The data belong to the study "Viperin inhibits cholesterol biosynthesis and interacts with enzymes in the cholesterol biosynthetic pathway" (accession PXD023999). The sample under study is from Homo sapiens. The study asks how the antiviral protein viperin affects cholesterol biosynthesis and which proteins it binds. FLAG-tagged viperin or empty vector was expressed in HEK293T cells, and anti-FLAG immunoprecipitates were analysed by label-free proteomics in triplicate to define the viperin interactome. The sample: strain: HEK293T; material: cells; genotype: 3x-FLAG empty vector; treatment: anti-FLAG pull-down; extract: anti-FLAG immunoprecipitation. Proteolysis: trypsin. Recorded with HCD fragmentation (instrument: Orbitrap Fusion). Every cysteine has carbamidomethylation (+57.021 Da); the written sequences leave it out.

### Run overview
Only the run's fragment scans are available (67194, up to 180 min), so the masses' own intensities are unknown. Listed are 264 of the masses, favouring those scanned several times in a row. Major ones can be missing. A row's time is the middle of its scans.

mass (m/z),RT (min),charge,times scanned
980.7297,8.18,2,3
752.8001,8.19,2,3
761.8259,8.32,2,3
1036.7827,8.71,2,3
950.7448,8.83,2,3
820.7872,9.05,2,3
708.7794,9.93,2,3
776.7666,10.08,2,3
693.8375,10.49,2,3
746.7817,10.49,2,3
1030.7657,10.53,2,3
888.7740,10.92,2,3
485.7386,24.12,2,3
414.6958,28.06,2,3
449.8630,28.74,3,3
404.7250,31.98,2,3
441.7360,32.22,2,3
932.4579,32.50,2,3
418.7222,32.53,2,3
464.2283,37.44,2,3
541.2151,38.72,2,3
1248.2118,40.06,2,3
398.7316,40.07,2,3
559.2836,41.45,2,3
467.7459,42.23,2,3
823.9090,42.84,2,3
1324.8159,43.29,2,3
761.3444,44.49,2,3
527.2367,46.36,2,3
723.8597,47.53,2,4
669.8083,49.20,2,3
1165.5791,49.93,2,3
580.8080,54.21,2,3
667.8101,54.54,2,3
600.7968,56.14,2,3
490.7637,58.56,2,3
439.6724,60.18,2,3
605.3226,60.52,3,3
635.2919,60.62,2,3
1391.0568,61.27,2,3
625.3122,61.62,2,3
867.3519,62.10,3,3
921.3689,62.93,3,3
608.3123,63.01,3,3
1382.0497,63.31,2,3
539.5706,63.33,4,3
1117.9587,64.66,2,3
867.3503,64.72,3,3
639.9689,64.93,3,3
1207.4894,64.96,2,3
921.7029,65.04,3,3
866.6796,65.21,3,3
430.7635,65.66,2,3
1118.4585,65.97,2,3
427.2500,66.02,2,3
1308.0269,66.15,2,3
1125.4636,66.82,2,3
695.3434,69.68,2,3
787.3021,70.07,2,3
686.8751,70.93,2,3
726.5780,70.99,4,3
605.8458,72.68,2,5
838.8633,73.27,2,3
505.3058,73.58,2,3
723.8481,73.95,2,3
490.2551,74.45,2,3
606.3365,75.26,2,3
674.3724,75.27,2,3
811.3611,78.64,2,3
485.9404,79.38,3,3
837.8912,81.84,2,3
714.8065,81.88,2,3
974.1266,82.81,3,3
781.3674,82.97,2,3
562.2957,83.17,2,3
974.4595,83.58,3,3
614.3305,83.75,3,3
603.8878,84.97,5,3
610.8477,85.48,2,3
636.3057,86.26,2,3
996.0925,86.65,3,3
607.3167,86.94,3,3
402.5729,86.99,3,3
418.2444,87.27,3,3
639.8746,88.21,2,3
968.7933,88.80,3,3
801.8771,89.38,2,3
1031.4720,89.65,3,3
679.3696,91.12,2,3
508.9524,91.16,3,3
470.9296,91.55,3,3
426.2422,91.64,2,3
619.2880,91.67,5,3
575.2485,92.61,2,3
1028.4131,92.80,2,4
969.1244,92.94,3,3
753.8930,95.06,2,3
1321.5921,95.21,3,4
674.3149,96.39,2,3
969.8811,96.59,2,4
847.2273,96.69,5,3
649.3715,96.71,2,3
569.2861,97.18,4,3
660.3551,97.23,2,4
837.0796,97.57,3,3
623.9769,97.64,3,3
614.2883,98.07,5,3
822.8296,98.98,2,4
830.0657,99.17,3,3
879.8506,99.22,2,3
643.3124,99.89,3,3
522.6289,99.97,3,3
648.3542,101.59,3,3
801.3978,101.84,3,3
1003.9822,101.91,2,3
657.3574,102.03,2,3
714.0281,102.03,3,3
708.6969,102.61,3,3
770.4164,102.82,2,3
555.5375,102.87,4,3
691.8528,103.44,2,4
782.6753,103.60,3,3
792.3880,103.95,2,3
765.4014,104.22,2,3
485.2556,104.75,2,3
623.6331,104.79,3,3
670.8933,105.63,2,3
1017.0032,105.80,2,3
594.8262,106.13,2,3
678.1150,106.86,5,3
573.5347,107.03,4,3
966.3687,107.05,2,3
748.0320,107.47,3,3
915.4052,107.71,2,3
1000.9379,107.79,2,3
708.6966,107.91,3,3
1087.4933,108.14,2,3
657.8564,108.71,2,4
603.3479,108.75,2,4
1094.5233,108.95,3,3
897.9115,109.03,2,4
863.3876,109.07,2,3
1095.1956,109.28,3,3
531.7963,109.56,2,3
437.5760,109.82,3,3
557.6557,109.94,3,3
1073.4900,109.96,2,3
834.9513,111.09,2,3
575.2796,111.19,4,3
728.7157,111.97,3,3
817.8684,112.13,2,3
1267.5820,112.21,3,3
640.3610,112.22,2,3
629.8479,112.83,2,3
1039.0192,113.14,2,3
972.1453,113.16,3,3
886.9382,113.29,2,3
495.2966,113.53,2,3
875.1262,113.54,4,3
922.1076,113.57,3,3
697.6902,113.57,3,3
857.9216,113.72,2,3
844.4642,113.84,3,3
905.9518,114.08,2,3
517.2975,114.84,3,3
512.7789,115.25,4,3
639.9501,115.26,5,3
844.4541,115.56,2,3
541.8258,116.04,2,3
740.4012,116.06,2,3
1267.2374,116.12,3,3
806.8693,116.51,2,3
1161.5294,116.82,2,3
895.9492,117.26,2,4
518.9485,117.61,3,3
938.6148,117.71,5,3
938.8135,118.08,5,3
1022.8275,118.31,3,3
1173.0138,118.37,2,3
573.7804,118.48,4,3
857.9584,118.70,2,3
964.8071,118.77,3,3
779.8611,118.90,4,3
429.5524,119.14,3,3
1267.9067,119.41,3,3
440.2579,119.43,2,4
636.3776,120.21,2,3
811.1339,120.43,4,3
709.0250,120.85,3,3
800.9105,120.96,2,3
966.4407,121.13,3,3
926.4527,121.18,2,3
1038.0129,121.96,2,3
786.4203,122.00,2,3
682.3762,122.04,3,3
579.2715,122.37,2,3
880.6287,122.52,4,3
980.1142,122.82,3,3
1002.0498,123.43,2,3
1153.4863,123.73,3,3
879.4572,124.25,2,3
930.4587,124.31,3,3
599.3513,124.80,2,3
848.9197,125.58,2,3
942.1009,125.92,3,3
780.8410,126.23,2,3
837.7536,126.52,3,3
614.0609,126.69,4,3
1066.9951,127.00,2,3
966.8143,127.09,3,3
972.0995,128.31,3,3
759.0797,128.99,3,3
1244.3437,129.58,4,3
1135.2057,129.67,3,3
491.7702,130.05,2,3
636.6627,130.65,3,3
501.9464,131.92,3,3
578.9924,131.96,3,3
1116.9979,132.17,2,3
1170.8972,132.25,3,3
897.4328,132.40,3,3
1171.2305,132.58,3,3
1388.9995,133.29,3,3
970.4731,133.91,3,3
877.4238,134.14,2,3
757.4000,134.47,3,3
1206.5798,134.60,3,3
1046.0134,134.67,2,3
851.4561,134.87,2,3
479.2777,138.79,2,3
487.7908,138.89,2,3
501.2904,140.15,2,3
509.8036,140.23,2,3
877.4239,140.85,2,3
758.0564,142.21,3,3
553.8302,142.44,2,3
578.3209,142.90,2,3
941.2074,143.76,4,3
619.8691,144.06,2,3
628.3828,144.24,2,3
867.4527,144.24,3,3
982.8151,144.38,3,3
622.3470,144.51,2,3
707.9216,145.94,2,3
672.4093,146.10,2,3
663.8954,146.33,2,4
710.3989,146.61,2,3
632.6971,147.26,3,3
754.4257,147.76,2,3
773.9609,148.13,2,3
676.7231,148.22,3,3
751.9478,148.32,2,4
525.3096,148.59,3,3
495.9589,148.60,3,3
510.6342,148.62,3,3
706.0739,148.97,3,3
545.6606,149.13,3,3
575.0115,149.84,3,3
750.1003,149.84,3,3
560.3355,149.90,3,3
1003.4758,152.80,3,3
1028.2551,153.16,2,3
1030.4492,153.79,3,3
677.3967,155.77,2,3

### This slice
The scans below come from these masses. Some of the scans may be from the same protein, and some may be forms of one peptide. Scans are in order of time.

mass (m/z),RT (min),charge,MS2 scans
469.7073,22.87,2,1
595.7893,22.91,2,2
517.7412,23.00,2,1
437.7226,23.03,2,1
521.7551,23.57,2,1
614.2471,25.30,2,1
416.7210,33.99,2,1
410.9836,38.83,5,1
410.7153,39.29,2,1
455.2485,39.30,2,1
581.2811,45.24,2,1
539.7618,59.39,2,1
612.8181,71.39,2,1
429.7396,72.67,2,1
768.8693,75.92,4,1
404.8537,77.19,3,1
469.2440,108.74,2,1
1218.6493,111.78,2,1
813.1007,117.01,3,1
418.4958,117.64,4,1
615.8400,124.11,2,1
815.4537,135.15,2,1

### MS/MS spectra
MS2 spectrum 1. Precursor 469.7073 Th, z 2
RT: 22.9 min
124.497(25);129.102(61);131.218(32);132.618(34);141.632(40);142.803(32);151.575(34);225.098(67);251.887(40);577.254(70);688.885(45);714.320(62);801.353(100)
Interpretation: HSHSGEER
Reliability: fairly high
Source protein: Cyclin-dependent kinase 13 (CDK13, Q14004)
Explained peaks: 801.353 y(7); 577.254 y(5); 225.098 b(2); 714.320 y(6)

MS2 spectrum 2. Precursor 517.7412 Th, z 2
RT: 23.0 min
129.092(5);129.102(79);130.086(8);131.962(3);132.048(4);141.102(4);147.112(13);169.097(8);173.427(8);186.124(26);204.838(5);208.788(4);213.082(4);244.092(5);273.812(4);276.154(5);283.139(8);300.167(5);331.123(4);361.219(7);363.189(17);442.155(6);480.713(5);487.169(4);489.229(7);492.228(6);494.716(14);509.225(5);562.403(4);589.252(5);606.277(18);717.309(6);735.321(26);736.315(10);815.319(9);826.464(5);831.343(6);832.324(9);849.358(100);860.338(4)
Interpretation: GKNENESEK
Reliability: high
Source protein: Eukaryotic translation initiation factor 1A, X-chromosomal (EIF1AX, P47813) (or a close relative)
Explained peaks: 849.358 y(7); 129.102 y(1)-H2O; 735.321 y(6); 186.124 b(2); 606.277 y(5); 363.189 y(3); 147.112 y(1); 832.324 y(7)-NH3; 283.139 b(3)-NH3; 130.086 y(1)-NH3; 169.097 b(2)-NH3; 489.229 y(8)^2; 492.228 y(4); 717.309 y(6)-H2O; 831.343 y(7)-H2O; 589.252 y(5)-NH3; 509.225 precursor-NH3^2; 276.154 y(2); 244.092 int(NE); 480.713 y(8)-NH3^2; 300.167 b(3); 331.123 int(NES)

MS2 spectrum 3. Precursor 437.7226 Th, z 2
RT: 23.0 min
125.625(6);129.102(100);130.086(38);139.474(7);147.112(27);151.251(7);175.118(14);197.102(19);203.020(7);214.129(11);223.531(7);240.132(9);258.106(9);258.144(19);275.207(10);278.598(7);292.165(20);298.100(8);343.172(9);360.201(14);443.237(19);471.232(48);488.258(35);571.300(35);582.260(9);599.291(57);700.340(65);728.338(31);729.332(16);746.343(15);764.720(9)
Interpretation: GREQQEK
Reliability: fairly high
Source protein: Paired amphipathic helix protein Sin3a (SIN3A, Q96ST3)
Explained peaks: 129.102 y(1)-H2O; 700.340 a(6); 599.291 b(5); 471.232 b(4); 130.086 y(1)-NH3; 728.338 b(6); 147.112 y(1); 258.144 y(2)-H2O; 443.237 a(4); 197.102 b(2)-NH3; 214.129 b(2); 582.260 b(5)-NH3; 343.172 b(3)

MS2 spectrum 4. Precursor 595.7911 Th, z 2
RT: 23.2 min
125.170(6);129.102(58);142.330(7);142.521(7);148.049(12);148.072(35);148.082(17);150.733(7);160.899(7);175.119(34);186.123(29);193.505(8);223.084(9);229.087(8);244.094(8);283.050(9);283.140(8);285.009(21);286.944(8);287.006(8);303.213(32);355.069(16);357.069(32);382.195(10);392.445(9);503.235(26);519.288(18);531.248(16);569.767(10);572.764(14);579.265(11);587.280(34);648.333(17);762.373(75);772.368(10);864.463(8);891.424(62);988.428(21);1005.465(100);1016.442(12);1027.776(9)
Compared with scan 2, the neutral mass is about 156.10 Da heavier. The peaks in common include that scan's b(2). Moved by the same mass: scan 2's y(1) to 303.213 (y(2) here), y(3) to 519.288 (y(4) here), y(4) to 648.333 (y(5) here), y(5) to 762.373 (y(6) here), y(7) to 1005.465 (y(8) here).
Interpretation: GKNENESEKR
Reliability: high
Source protein: Eukaryotic translation initiation factor 1A, X-chromosomal (EIF1AX, P47813) (or a close relative)
Explained peaks: 1005.465 y(8); 762.373 y(6); 175.119 y(1); 587.280 precursor-NH3^2; 303.213 y(2); 186.123 b(2); 503.235 y(8)^2; 988.428 y(8)-NH3; 519.288 y(4); 648.333 y(5); 283.140 b(3)-NH3; 244.094 int(NE)

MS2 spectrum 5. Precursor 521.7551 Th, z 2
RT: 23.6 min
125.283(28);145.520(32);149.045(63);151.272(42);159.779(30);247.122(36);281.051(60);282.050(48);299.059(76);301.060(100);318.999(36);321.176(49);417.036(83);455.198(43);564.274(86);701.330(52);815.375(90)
Interpretation: VQNHSGSSAR
Reliability: fairly high
Source protein: Leukocyte receptor cluster member 8 (LENG8, Q96PV6)
Explained peaks: 815.375 y(8); 564.274 y(6); 701.330 y(7)

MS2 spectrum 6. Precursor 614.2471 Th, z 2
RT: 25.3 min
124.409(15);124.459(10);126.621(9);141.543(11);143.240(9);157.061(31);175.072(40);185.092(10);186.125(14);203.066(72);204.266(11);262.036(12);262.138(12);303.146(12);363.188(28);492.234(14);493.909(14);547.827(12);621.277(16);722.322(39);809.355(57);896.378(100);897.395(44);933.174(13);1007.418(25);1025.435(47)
Interpretation: SDESSTEETDK
Reliability: high
Source protein: THO complex subunit 2 (THOC2, Q8NI27)
Explained peaks: 896.378 y(8); 203.066 b(2); 809.355 y(7); 1025.435 y(9); 175.072 a(2); 722.322 y(6); 363.188 y(3); 1007.418 y(9)-H2O; 621.277 y(5); 492.234 y(4); 262.138 y(2)

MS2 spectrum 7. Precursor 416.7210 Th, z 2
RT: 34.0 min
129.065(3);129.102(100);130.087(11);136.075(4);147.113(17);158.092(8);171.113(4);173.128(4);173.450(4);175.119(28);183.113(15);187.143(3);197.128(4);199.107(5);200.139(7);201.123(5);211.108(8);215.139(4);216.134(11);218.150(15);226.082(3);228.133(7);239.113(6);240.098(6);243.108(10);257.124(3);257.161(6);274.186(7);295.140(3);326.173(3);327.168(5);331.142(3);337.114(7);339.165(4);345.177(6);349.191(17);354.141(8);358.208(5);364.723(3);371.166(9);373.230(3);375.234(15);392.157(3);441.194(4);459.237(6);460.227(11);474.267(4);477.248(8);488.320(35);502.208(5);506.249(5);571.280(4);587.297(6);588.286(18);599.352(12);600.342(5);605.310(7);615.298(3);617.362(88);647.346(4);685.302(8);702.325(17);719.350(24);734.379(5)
Interpretation: LNQQMAK
Reliability: high
Source protein: Signal recognition particle subunit SRP54 (SRP54, P61011)
Explained peaks: 129.102 y(1)-H2O; 719.350 y(6); 588.286 y(5)-NH3; 349.191 y(3); 702.325 y(6)-NH3; 147.113 y(1); 218.150 y(2); 130.087 y(1)-NH3; 460.227 y(4)-NH3; 371.166 int(NQQ); 211.108 b(2)-NH3; 477.248 y(4); 605.310 y(5); 200.139 a(2); 228.133 b(2); 587.297 a(5); 459.237 y(4)-H2O; 502.208 int(NQQM); 201.123 y(2)-NH3; 339.165 b(3)-NH3; 615.298 b(5); 331.142 int(QMA)

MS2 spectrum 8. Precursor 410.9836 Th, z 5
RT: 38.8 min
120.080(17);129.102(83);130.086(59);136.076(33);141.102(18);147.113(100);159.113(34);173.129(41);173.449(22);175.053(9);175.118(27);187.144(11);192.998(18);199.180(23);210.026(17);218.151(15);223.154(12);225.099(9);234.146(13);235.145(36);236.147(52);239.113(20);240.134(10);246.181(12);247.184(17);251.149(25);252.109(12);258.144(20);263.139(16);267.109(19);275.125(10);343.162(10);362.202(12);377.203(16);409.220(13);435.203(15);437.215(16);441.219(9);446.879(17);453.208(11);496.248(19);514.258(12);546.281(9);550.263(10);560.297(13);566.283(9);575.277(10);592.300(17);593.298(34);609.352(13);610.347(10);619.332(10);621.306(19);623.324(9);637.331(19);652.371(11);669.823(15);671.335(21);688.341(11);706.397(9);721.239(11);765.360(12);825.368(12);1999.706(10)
Interpretation: unknown

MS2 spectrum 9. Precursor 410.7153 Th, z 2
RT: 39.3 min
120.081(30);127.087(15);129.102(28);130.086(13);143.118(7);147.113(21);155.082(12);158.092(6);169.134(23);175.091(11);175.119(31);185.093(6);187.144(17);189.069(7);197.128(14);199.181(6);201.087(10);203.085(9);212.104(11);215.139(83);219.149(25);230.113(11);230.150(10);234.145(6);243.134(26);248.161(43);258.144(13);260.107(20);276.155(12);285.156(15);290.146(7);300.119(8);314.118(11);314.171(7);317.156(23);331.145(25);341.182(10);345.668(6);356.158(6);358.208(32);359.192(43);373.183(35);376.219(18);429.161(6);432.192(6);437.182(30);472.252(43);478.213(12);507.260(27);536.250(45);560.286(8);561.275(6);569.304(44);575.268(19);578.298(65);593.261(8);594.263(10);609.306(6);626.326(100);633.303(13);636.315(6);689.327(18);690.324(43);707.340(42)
Interpretation: LEAMQTK
Reliability: high
Source protein: Probable ATP-dependent RNA helicase DDX41 (DDX41, Q9UJV9)
Explained peaks: 215.139 a(2); 578.298 y(5); 248.161 y(2); 359.192 y(3)-NH3; 707.340 y(6); 358.208 y(3)-H2O; 129.102 y(1)-H2O; 507.260 y(4); 243.134 b(2); 331.145 int(AMQ); 147.113 y(1); 689.327 y(6)-H2O; 376.219 y(3); 130.086 y(1)-NH3; 230.150 y(2)-H2O; 560.286 y(5)-H2O; 314.171 b(3); 432.192 int(AMQT); 561.275 y(5)-NH3

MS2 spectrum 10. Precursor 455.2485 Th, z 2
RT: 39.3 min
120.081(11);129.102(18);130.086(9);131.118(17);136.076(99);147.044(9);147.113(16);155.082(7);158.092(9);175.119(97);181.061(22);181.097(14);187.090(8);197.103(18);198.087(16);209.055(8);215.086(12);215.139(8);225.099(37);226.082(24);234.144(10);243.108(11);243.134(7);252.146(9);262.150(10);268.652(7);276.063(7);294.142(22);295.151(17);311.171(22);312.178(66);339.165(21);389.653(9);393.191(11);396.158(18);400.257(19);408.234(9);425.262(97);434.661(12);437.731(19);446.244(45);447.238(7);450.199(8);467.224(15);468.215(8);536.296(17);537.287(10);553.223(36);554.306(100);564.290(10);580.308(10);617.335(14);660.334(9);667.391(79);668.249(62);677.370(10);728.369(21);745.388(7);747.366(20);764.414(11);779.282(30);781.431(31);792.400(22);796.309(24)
Interpretation: QNLEIHR
Reliability: high
Source protein: RNA-binding protein 10 (RBM10, P98175) (or a close relative)
Explained peaks: 554.306 y(4); 425.262 y(3); 175.119 y(1); 667.391 y(5); 312.178 y(2); 446.244 precursor-H2O^2; 225.099 b(2)-H2O; 781.431 y(6); 226.082 b(2)-NH3; 339.165 b(3)-NH3; 295.151 y(2)-NH3; 536.296 y(4)-H2O; 467.224 b(4)-H2O; 243.108 b(2); 580.308 b(5)-H2O; 158.092 y(1)-NH3; 408.234 y(3)-NH3; 215.139 int(LE-CO); 243.134 int(LE); 268.652 y(4)-H2O^2
Probably mixed in: LQDCMSR (2+), giving 262.150 y(2); 393.191 y(3); 553.223 y(4); 668.249 y(5); 796.309 y(6)

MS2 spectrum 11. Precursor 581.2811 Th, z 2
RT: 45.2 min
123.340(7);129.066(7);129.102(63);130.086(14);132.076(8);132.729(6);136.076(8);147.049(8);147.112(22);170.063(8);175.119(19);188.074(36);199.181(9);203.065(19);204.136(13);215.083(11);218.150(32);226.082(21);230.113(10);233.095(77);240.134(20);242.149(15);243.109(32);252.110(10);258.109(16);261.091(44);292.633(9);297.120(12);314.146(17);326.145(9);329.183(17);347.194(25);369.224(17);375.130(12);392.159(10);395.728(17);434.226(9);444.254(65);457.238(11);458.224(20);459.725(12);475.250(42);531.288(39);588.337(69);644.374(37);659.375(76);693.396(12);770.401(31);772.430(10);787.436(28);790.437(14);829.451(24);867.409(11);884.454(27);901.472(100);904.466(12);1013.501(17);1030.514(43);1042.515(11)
Interpretation: MENQALQEAK
Reliability: high
Source protein: Brefeldin A-inhibited guanine nucleotide-exchange protein 1 (ARFGEF1, Q9Y6D6)
Explained peaks: 901.472 y(8); 233.095 a(2); 659.375 y(6); 588.337 y(5); 129.102 y(1)-H2O; 261.091 b(2); 1030.514 y(9); 475.250 y(4); 243.109 int(NQ); 218.150 y(2); 770.401 y(7)-NH3; 787.436 y(7); 884.454 y(8)-NH3; 347.194 y(3); 147.112 y(1); 458.224 y(4)-NH3; 314.146 int(NQA); 1013.501 y(9)-NH3; 329.183 y(3)-H2O; 258.109 int(QE); 242.149 int(LQ); 130.086 y(1)-NH3; 375.130 b(3); 457.238 y(4)-H2O; 230.113 int(QE-CO)

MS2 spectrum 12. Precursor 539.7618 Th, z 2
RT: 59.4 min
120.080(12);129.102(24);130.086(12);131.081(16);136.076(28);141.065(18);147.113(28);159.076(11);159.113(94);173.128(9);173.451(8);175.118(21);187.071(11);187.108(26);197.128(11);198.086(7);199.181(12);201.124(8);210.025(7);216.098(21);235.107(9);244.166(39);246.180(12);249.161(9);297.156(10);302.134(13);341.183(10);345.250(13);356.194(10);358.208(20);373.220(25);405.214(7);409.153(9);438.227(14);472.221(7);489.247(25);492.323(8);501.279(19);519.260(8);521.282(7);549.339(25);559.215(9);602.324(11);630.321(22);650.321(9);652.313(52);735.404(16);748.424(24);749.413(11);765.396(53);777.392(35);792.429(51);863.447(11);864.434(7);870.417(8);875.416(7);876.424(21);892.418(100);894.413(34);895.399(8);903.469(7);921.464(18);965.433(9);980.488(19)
Interpretation: SVDFEQPTR
Reliability: high
Source protein: RNA-binding protein 10 (RBM10, P98175)
Explained peaks: 892.418 y(7); 159.113 a(2); 777.392 y(6); 187.108 b(2); 373.220 y(3); 630.321 y(5); 175.118 y(1); 501.279 y(4); 302.134 b(3); 120.080 imm(F); 356.194 y(3)-NH3

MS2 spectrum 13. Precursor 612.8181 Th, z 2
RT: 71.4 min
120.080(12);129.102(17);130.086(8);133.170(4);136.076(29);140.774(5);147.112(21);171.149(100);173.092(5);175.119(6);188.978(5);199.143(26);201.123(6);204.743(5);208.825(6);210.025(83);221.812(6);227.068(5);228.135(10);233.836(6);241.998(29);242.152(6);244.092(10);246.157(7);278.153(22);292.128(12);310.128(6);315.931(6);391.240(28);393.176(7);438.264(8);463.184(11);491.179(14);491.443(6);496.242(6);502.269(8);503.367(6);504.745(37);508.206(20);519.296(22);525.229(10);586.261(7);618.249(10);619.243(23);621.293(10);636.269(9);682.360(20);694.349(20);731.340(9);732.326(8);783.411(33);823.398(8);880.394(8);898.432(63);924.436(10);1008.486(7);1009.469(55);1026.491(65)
Interpretation: VVQDTYQIMK
Reliability: high
Source protein: Hepatocyte growth factor-regulated tyrosine kinase substrate (HGS, O14964)
Explained peaks: 171.149 a(2); 1026.491 y(8); 898.432 y(7); 1009.469 y(8)-NH3; 504.745 y(8)-H2O^2; 783.411 y(6); 136.076 imm(Y); 391.240 y(3); 199.143 b(2); 519.296 y(4); 278.153 y(2); 147.112 y(1); 682.360 y(5); 508.206 int(QDTY); 129.102 y(1)-H2O; 292.128 int(YQ); 244.092 int(QD); 228.135 int(VQ); 502.269 y(4)-NH3; 130.086 y(1)-NH3; 393.176 int(TYQ); 1008.486 y(8)-H2O

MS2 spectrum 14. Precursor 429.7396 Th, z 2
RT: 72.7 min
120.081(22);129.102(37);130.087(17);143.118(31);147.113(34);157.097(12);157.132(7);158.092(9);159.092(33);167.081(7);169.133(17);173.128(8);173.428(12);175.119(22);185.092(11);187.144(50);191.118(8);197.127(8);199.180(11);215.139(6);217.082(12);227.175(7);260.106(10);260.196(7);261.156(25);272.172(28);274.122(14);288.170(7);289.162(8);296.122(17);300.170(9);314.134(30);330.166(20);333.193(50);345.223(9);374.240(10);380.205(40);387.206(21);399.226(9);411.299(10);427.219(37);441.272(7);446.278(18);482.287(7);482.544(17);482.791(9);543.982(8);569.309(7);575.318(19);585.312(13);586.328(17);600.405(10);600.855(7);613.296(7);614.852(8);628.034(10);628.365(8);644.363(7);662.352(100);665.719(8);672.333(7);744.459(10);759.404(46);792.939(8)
Interpretation: VPSELWK
Reliability: high
Source protein: Transcription initiation factor TFIID subunit 2 (TAF2, Q6P1X5)
Explained peaks: 662.352 y(5); 333.193 y(2); 759.404 y(6); 380.205 y(6)^2; 427.219 int(PSEL); 129.102 y(1)-H2O; 147.113 y(1); 159.092 imm(W); 314.134 int(PSE); 330.166 int(SEL); 575.318 y(4); 446.278 y(3); 296.122 int(PSE-H2O); 130.087 y(1)-NH3; 169.133 a(2); 197.127 b(2); 613.296 int(PSELW)

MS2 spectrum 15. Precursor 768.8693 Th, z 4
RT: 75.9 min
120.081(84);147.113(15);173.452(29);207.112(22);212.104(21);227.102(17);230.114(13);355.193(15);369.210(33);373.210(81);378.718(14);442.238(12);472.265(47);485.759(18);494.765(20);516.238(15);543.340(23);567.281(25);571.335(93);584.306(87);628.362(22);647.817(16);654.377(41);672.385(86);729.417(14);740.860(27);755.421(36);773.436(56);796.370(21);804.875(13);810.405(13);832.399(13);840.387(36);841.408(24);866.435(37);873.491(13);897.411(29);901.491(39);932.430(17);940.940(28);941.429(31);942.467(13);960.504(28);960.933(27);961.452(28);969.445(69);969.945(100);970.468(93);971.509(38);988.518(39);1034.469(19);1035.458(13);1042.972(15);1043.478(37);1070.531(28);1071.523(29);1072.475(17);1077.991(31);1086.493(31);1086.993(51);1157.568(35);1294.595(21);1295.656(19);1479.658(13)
Interpretation: RPFAVTTQSFGSNAEGQHSGFGPQPNPEK
Reliability: high
Source protein: Leukocyte receptor cluster member 8 (LENG8, Q96PV6)
Explained peaks: 969.945 y(19)^2+i; 571.335 b(5); 584.306 y(5); 672.385 b(6); 120.081 imm(F); 373.210 y(3); 969.445 y(19)^2; 773.436 b(7); 1086.993 y(21)^2+i; 472.265 b(4); 654.377 b(6)-H2O; 988.518 b(9); 901.491 b(8); 971.509 b(9)-NH3; 866.435 y(8); 755.421 b(7)-H2O; 840.387 y(16)^2; 1157.568 y(11); 1086.493 y(21)^2; 1077.991 y(21)-NH3^2; 897.411 y(17)^2; 1070.531 y(10); 940.940 y(18)^2; 960.933 y(19)-NH3^2; 567.281 y(5)-NH3; 543.340 a(5); 212.104 int(PN); 1294.595 y(12); 796.370 y(15)-NH3^2; 494.765 b(9)^2; 1034.469 y(20)-NH3^2; 485.759 b(9)-H2O^2; 932.430 y(18)-NH3^2; 227.102 int(PE); 647.817 y(12)^2; 355.193 y(3)-H2O; 147.113 y(1); 1042.972 y(20)^2; 230.114 int(TQ); 804.875 y(15)^2; 873.491 a(8); 442.238 b(8)-H2O^2

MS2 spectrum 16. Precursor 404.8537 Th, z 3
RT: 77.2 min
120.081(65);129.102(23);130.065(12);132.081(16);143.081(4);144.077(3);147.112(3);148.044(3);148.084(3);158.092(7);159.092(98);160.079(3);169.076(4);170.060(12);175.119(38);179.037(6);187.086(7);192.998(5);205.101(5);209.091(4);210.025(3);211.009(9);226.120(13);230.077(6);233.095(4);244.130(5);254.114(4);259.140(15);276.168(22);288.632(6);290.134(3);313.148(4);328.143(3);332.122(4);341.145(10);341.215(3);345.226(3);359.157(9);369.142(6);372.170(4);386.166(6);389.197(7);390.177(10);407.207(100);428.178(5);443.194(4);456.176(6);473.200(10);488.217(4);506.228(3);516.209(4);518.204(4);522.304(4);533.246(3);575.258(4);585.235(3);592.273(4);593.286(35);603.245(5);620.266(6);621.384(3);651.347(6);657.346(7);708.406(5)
Interpretation: DKDNFWMTR
Reliability: high
Source protein: Actin-related protein 2 (ACTR2, P61160)
Explained peaks: 407.207 y(3); 159.092 imm(W); 120.081 imm(F); 175.119 y(1); 593.286 y(4); 276.168 y(2); 259.140 y(2)-NH3; 226.120 b(2)-H2O; 390.177 y(3)-NH3; 473.200 b(4); 341.145 b(3)-H2O; 359.157 b(3); 158.092 y(1)-NH3; 389.197 y(3)-H2O; 456.176 b(4)-NH3; 230.077 int(DN); 620.266 b(5); 288.632 y(4)-NH3^2; 603.245 b(5)-NH3; 205.101 int(MT-CO); 244.130 b(2); 233.095 int(MT); 592.273 a(5)

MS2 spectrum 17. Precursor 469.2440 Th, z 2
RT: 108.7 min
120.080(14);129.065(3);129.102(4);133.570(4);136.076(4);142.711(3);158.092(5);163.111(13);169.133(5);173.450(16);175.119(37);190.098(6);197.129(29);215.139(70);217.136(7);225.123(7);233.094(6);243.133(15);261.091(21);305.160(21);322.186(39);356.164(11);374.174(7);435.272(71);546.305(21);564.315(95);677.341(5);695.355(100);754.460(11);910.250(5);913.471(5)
Interpretation: ELMEIFR
Reliability: high
Source protein: Cleavage stimulation factor subunit 3 (CSTF3, Q12996)
Explained peaks: 695.355 y(5); 564.315 y(4); 435.272 y(3); 215.139 a(2); 322.186 y(2); 175.119 y(1); 261.091 int(ME); 305.160 y(2)-NH3; 546.305 y(4)-H2O; 243.133 b(2); 120.080 imm(F); 356.164 b(3)-H2O; 374.174 b(3); 225.123 b(2)-H2O; 233.094 int(ME-CO); 677.341 y(5)-H2O; 158.092 y(1)-NH3

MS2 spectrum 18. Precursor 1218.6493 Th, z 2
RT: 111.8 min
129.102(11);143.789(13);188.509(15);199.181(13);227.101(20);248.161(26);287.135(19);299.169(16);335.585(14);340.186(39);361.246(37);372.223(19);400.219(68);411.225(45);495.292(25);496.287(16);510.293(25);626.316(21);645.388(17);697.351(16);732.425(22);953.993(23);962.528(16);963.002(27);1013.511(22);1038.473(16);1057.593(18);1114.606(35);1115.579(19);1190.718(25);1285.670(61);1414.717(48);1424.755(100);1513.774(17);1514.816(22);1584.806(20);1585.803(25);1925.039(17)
Interpretation: IITGGAPELAVEGNGPVESNAVLTK
Reliability: fairly high
Source protein: Cleavage stimulation factor subunit 3 (CSTF3, Q12996)
Explained peaks: 1285.670 y(13); 1414.717 y(14); 411.225 int(APEL); 340.186 int(PEL); 361.246 y(3); 1114.606 y(11); 248.161 y(2); 1585.803 y(16)+i; 495.292 b(6)-H2O; 510.293 int(PELAV); 953.993 y(19)-NH3^2; 732.425 y(7); 1584.806 y(16); 287.135 int(TGGA); 1057.593 y(10); 645.388 y(6); 1513.774 y(15); 199.181 a(2); 129.102 y(1)-H2O

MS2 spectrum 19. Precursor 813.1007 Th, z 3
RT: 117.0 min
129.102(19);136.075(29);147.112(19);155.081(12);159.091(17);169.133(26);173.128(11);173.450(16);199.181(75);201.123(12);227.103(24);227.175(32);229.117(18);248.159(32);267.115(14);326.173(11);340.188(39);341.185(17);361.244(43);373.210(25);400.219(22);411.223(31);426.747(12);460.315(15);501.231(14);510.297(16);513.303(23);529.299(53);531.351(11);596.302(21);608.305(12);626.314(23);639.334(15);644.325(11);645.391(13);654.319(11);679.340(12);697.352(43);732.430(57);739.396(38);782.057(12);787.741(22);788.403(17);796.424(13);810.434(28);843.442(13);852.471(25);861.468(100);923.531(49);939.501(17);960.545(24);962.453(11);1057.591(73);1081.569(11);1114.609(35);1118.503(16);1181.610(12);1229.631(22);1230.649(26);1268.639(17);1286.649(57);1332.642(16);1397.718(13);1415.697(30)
Relative to scan 18, the neutral mass is about 1.00 Da heavier. Recurring here: that scan's y(2), y(3), y(6), y(7), y(10) and y(11). Moved by the same mass: that scan's y(13) to 1286.649, y(14) to 1415.697.
Interpretation: IITGGAPELAVEGN[+0.9840]GPVESNAVLTK
Reliability: high
Source protein: Cleavage stimulation factor subunit 3 (CSTF3, Q12996)
Explained peaks: 861.468 y(8); 199.181 a(2); 1057.591 y(10); 732.430 y(7); 1286.649 y(13); 529.299 y(10)^2; 923.531 b(10); 361.244 y(3); 340.188 int(PEL); 739.396 b(8); 1114.609 y(11); 248.159 y(2); 227.175 b(2); 411.223 int(APEL); 1415.697 y(14); 852.471 b(9); 960.545 y(9); 227.103 int(PE); 513.303 b(6); 1229.631 y(12); 129.102 y(1)-H2O; 147.112 y(1); 229.117 int(VE); 1268.639 y(13)-H2O; 460.315 y(4); 639.334 int(PELAVE); 645.391 y(6); 843.442 y(8)-H2O; 155.081 int(GP); 201.123 int(VE-CO); 326.173 int(PVE); 531.351 y(5)

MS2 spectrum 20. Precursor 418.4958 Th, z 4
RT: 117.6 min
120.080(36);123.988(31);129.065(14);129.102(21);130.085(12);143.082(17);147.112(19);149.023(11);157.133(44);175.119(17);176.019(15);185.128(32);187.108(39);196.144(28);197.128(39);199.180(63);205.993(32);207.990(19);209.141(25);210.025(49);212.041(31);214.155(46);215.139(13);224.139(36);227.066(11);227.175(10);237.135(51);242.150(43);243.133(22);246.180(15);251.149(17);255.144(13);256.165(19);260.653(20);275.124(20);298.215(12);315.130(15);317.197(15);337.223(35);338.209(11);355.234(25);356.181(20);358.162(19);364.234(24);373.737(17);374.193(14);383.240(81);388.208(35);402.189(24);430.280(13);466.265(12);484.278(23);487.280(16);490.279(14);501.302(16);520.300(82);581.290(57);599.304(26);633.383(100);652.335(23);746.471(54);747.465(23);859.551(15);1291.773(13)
Interpretation: QILEDAAALIIHHVK
Reliability: high
Source protein: Paired amphipathic helix protein Sin3a (SIN3A, Q96ST3)
Explained peaks: 633.383 y(5); 520.300 y(4); 383.240 y(3); 199.180 int(IL-CO); 581.290 b(5)-H2O; 746.471 y(6); 237.135 int(HV); 214.155 a(2); 157.133 int(AL-CO); 242.150 b(2); 224.139 b(2)-H2O; 388.208 int(IHH); 337.223 b(3)-H2O; 185.128 int(AL); 599.304 b(5); 209.141 int(HV-CO); 355.234 b(3); 364.234 int(IIH); 652.335 b(6)-H2O; 484.278 b(4); 243.133 int(LE); 129.102 y(1)-H2O; 260.653 y(4)^2; 275.124 int(HH); 256.165 int(AAL); 358.162 int(LED); 147.112 y(1); 143.082 int(AA); 373.737 y(6)^2; 251.149 int(IH); 487.280 int(IHHV); 246.180 y(2); 859.551 y(7); 317.197 y(5)^2; 374.193 int(HHV); 430.280 y(7)^2; 215.139 int(LE-CO); 466.265 b(4)-H2O; 298.215 int(ALI); 130.085 y(1)-NH3; 338.209 b(3)-NH3; 227.175 int(IL)

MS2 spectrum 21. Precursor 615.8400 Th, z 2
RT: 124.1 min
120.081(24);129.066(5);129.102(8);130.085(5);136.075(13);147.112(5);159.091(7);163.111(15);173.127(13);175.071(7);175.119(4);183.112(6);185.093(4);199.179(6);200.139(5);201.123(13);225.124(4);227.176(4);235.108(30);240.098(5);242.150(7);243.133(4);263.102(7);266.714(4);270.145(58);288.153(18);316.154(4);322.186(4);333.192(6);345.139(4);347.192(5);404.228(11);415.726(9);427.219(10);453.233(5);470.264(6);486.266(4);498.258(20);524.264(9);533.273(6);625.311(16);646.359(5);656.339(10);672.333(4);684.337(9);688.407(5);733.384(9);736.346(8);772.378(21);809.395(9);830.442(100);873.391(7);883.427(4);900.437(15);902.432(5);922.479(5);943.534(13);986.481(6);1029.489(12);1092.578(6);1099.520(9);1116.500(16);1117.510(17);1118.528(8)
Interpretation: SSLLPSLEAWK
Reliability: high
Source protein: D-3-phosphoglycerate dehydrogenase (PHGDH, O43175)
Explained peaks: 830.442 y(7); 270.145 b(3)-H2O; 498.258 int(PSLEA); 288.153 b(3); 943.534 y(8); 404.228 y(3); 427.219 int(PSLE); 415.726 y(7)^2; 684.337 int(PSLEAW); 733.384 y(6); 129.102 y(1)-H2O; 159.091 imm(W); 175.071 b(2); 333.192 y(2); 533.273 y(4); 147.112 y(1); 646.359 y(5); 130.085 y(1)-NH3

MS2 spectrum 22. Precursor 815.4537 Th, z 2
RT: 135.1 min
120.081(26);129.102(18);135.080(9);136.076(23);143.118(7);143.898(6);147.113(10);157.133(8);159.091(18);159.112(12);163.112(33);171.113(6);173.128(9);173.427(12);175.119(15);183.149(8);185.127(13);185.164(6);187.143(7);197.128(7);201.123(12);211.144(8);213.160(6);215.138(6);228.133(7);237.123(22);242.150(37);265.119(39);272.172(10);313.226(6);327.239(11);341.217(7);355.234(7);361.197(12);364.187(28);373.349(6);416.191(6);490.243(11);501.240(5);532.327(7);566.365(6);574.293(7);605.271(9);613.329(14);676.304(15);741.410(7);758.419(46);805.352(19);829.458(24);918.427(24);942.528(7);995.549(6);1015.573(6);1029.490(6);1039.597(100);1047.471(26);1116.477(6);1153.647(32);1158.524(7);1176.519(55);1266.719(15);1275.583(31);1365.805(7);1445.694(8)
Interpretation: TYVLNPLAPEFIPR
Reliability: high
Source protein: Probable helicase with zinc finger domain (HELZ, P42694)
Explained peaks: 1039.597 y(9); 758.419 y(6); 265.119 b(2); 1153.647 y(10); 364.187 b(3); 120.081 imm(F); 829.458 y(7); 136.076 imm(Y); 237.123 a(2); 1266.719 y(11); 175.119 y(1); 185.127 int(LA); 272.172 y(2); 157.133 int(LA-CO); 183.149 int(PL-CO); 211.144 int(PL); 942.528 y(8); 1365.805 y(12); 532.327 y(4); 574.293 b(5)-NH3; 228.133 int(LN); 185.164 int(VL-CO); 213.160 int(VL)

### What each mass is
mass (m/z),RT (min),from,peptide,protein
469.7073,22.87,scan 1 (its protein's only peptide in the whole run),HSHSGEER,CDK13 (rests on one peptide)
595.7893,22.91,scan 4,GKNENESEKR,EIF1AX (or a close relative)
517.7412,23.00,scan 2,GKNENESEK,EIF1AX (or a close relative)
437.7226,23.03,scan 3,GREQQEK,SIN3A
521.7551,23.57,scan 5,VQNHSGSSAR,LENG8
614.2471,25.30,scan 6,SDESSTEETDK,THOC2
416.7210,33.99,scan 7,LNQQMAK,SRP54
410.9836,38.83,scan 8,unknown,-
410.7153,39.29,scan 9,LEAMQTK,DDX41
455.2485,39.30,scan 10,QNLEIHR,RBM10 (or a close relative)
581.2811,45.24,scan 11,MENQALQEAK,ARFGEF1
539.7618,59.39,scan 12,SVDFEQPTR,RBM10
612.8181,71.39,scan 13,VVQDTYQIMK,HGS
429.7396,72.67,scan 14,VPSELWK,TAF2
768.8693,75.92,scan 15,RPFAVTTQSFGSNAEGQHSGFGPQPNPEK,LENG8
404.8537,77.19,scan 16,DKDNFWMTR,ACTR2
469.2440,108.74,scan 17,ELMEIFR,CSTF3
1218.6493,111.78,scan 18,IITGGAPELAVEGNGPVESNAVLTK,CSTF3
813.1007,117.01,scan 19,IITGGAPELAVEGN[+0.9840]GPVESNAVLTK,CSTF3
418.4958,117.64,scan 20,QILEDAAALIIHHVK,SIN3A
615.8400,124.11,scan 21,SSLLPSLEAWK,PHGDH
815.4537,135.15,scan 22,TYVLNPLAPEFIPR,HELZ

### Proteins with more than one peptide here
- Scans 2 and 4: 2 peptides of Eukaryotic translation initiation factor 1A, X-chromosomal (EIF1AX, P47813). These scans cover residues 15-24 of its 144 residues. Each could also come from a close relative.
- Scans 3 and 20: 2 peptides of Paired amphipathic helix protein Sin3a (SIN3A, Q96ST3). These scans cover residues 785-799 and 1139-1145 of its 1273 residues.
- Scans 5 and 15: 2 peptides of Leukocyte receptor cluster member 8 (LENG8, Q96PV6). These scans cover residues 241-279 of its 800 residues.
- Scans 10 and 12: 2 peptides of RNA-binding protein 10 (RBM10, P98175). These scans cover residues 786-792 and 845-853 of its 930 residues. 1 of the peptides could also come from a close relative.
- Scans 17, 18 and 19: 2 peptides of Cleavage stimulation factor subunit 3 (CSTF3, Q12996). These scans cover residues 638-644 and 658-682 of its 717 residues.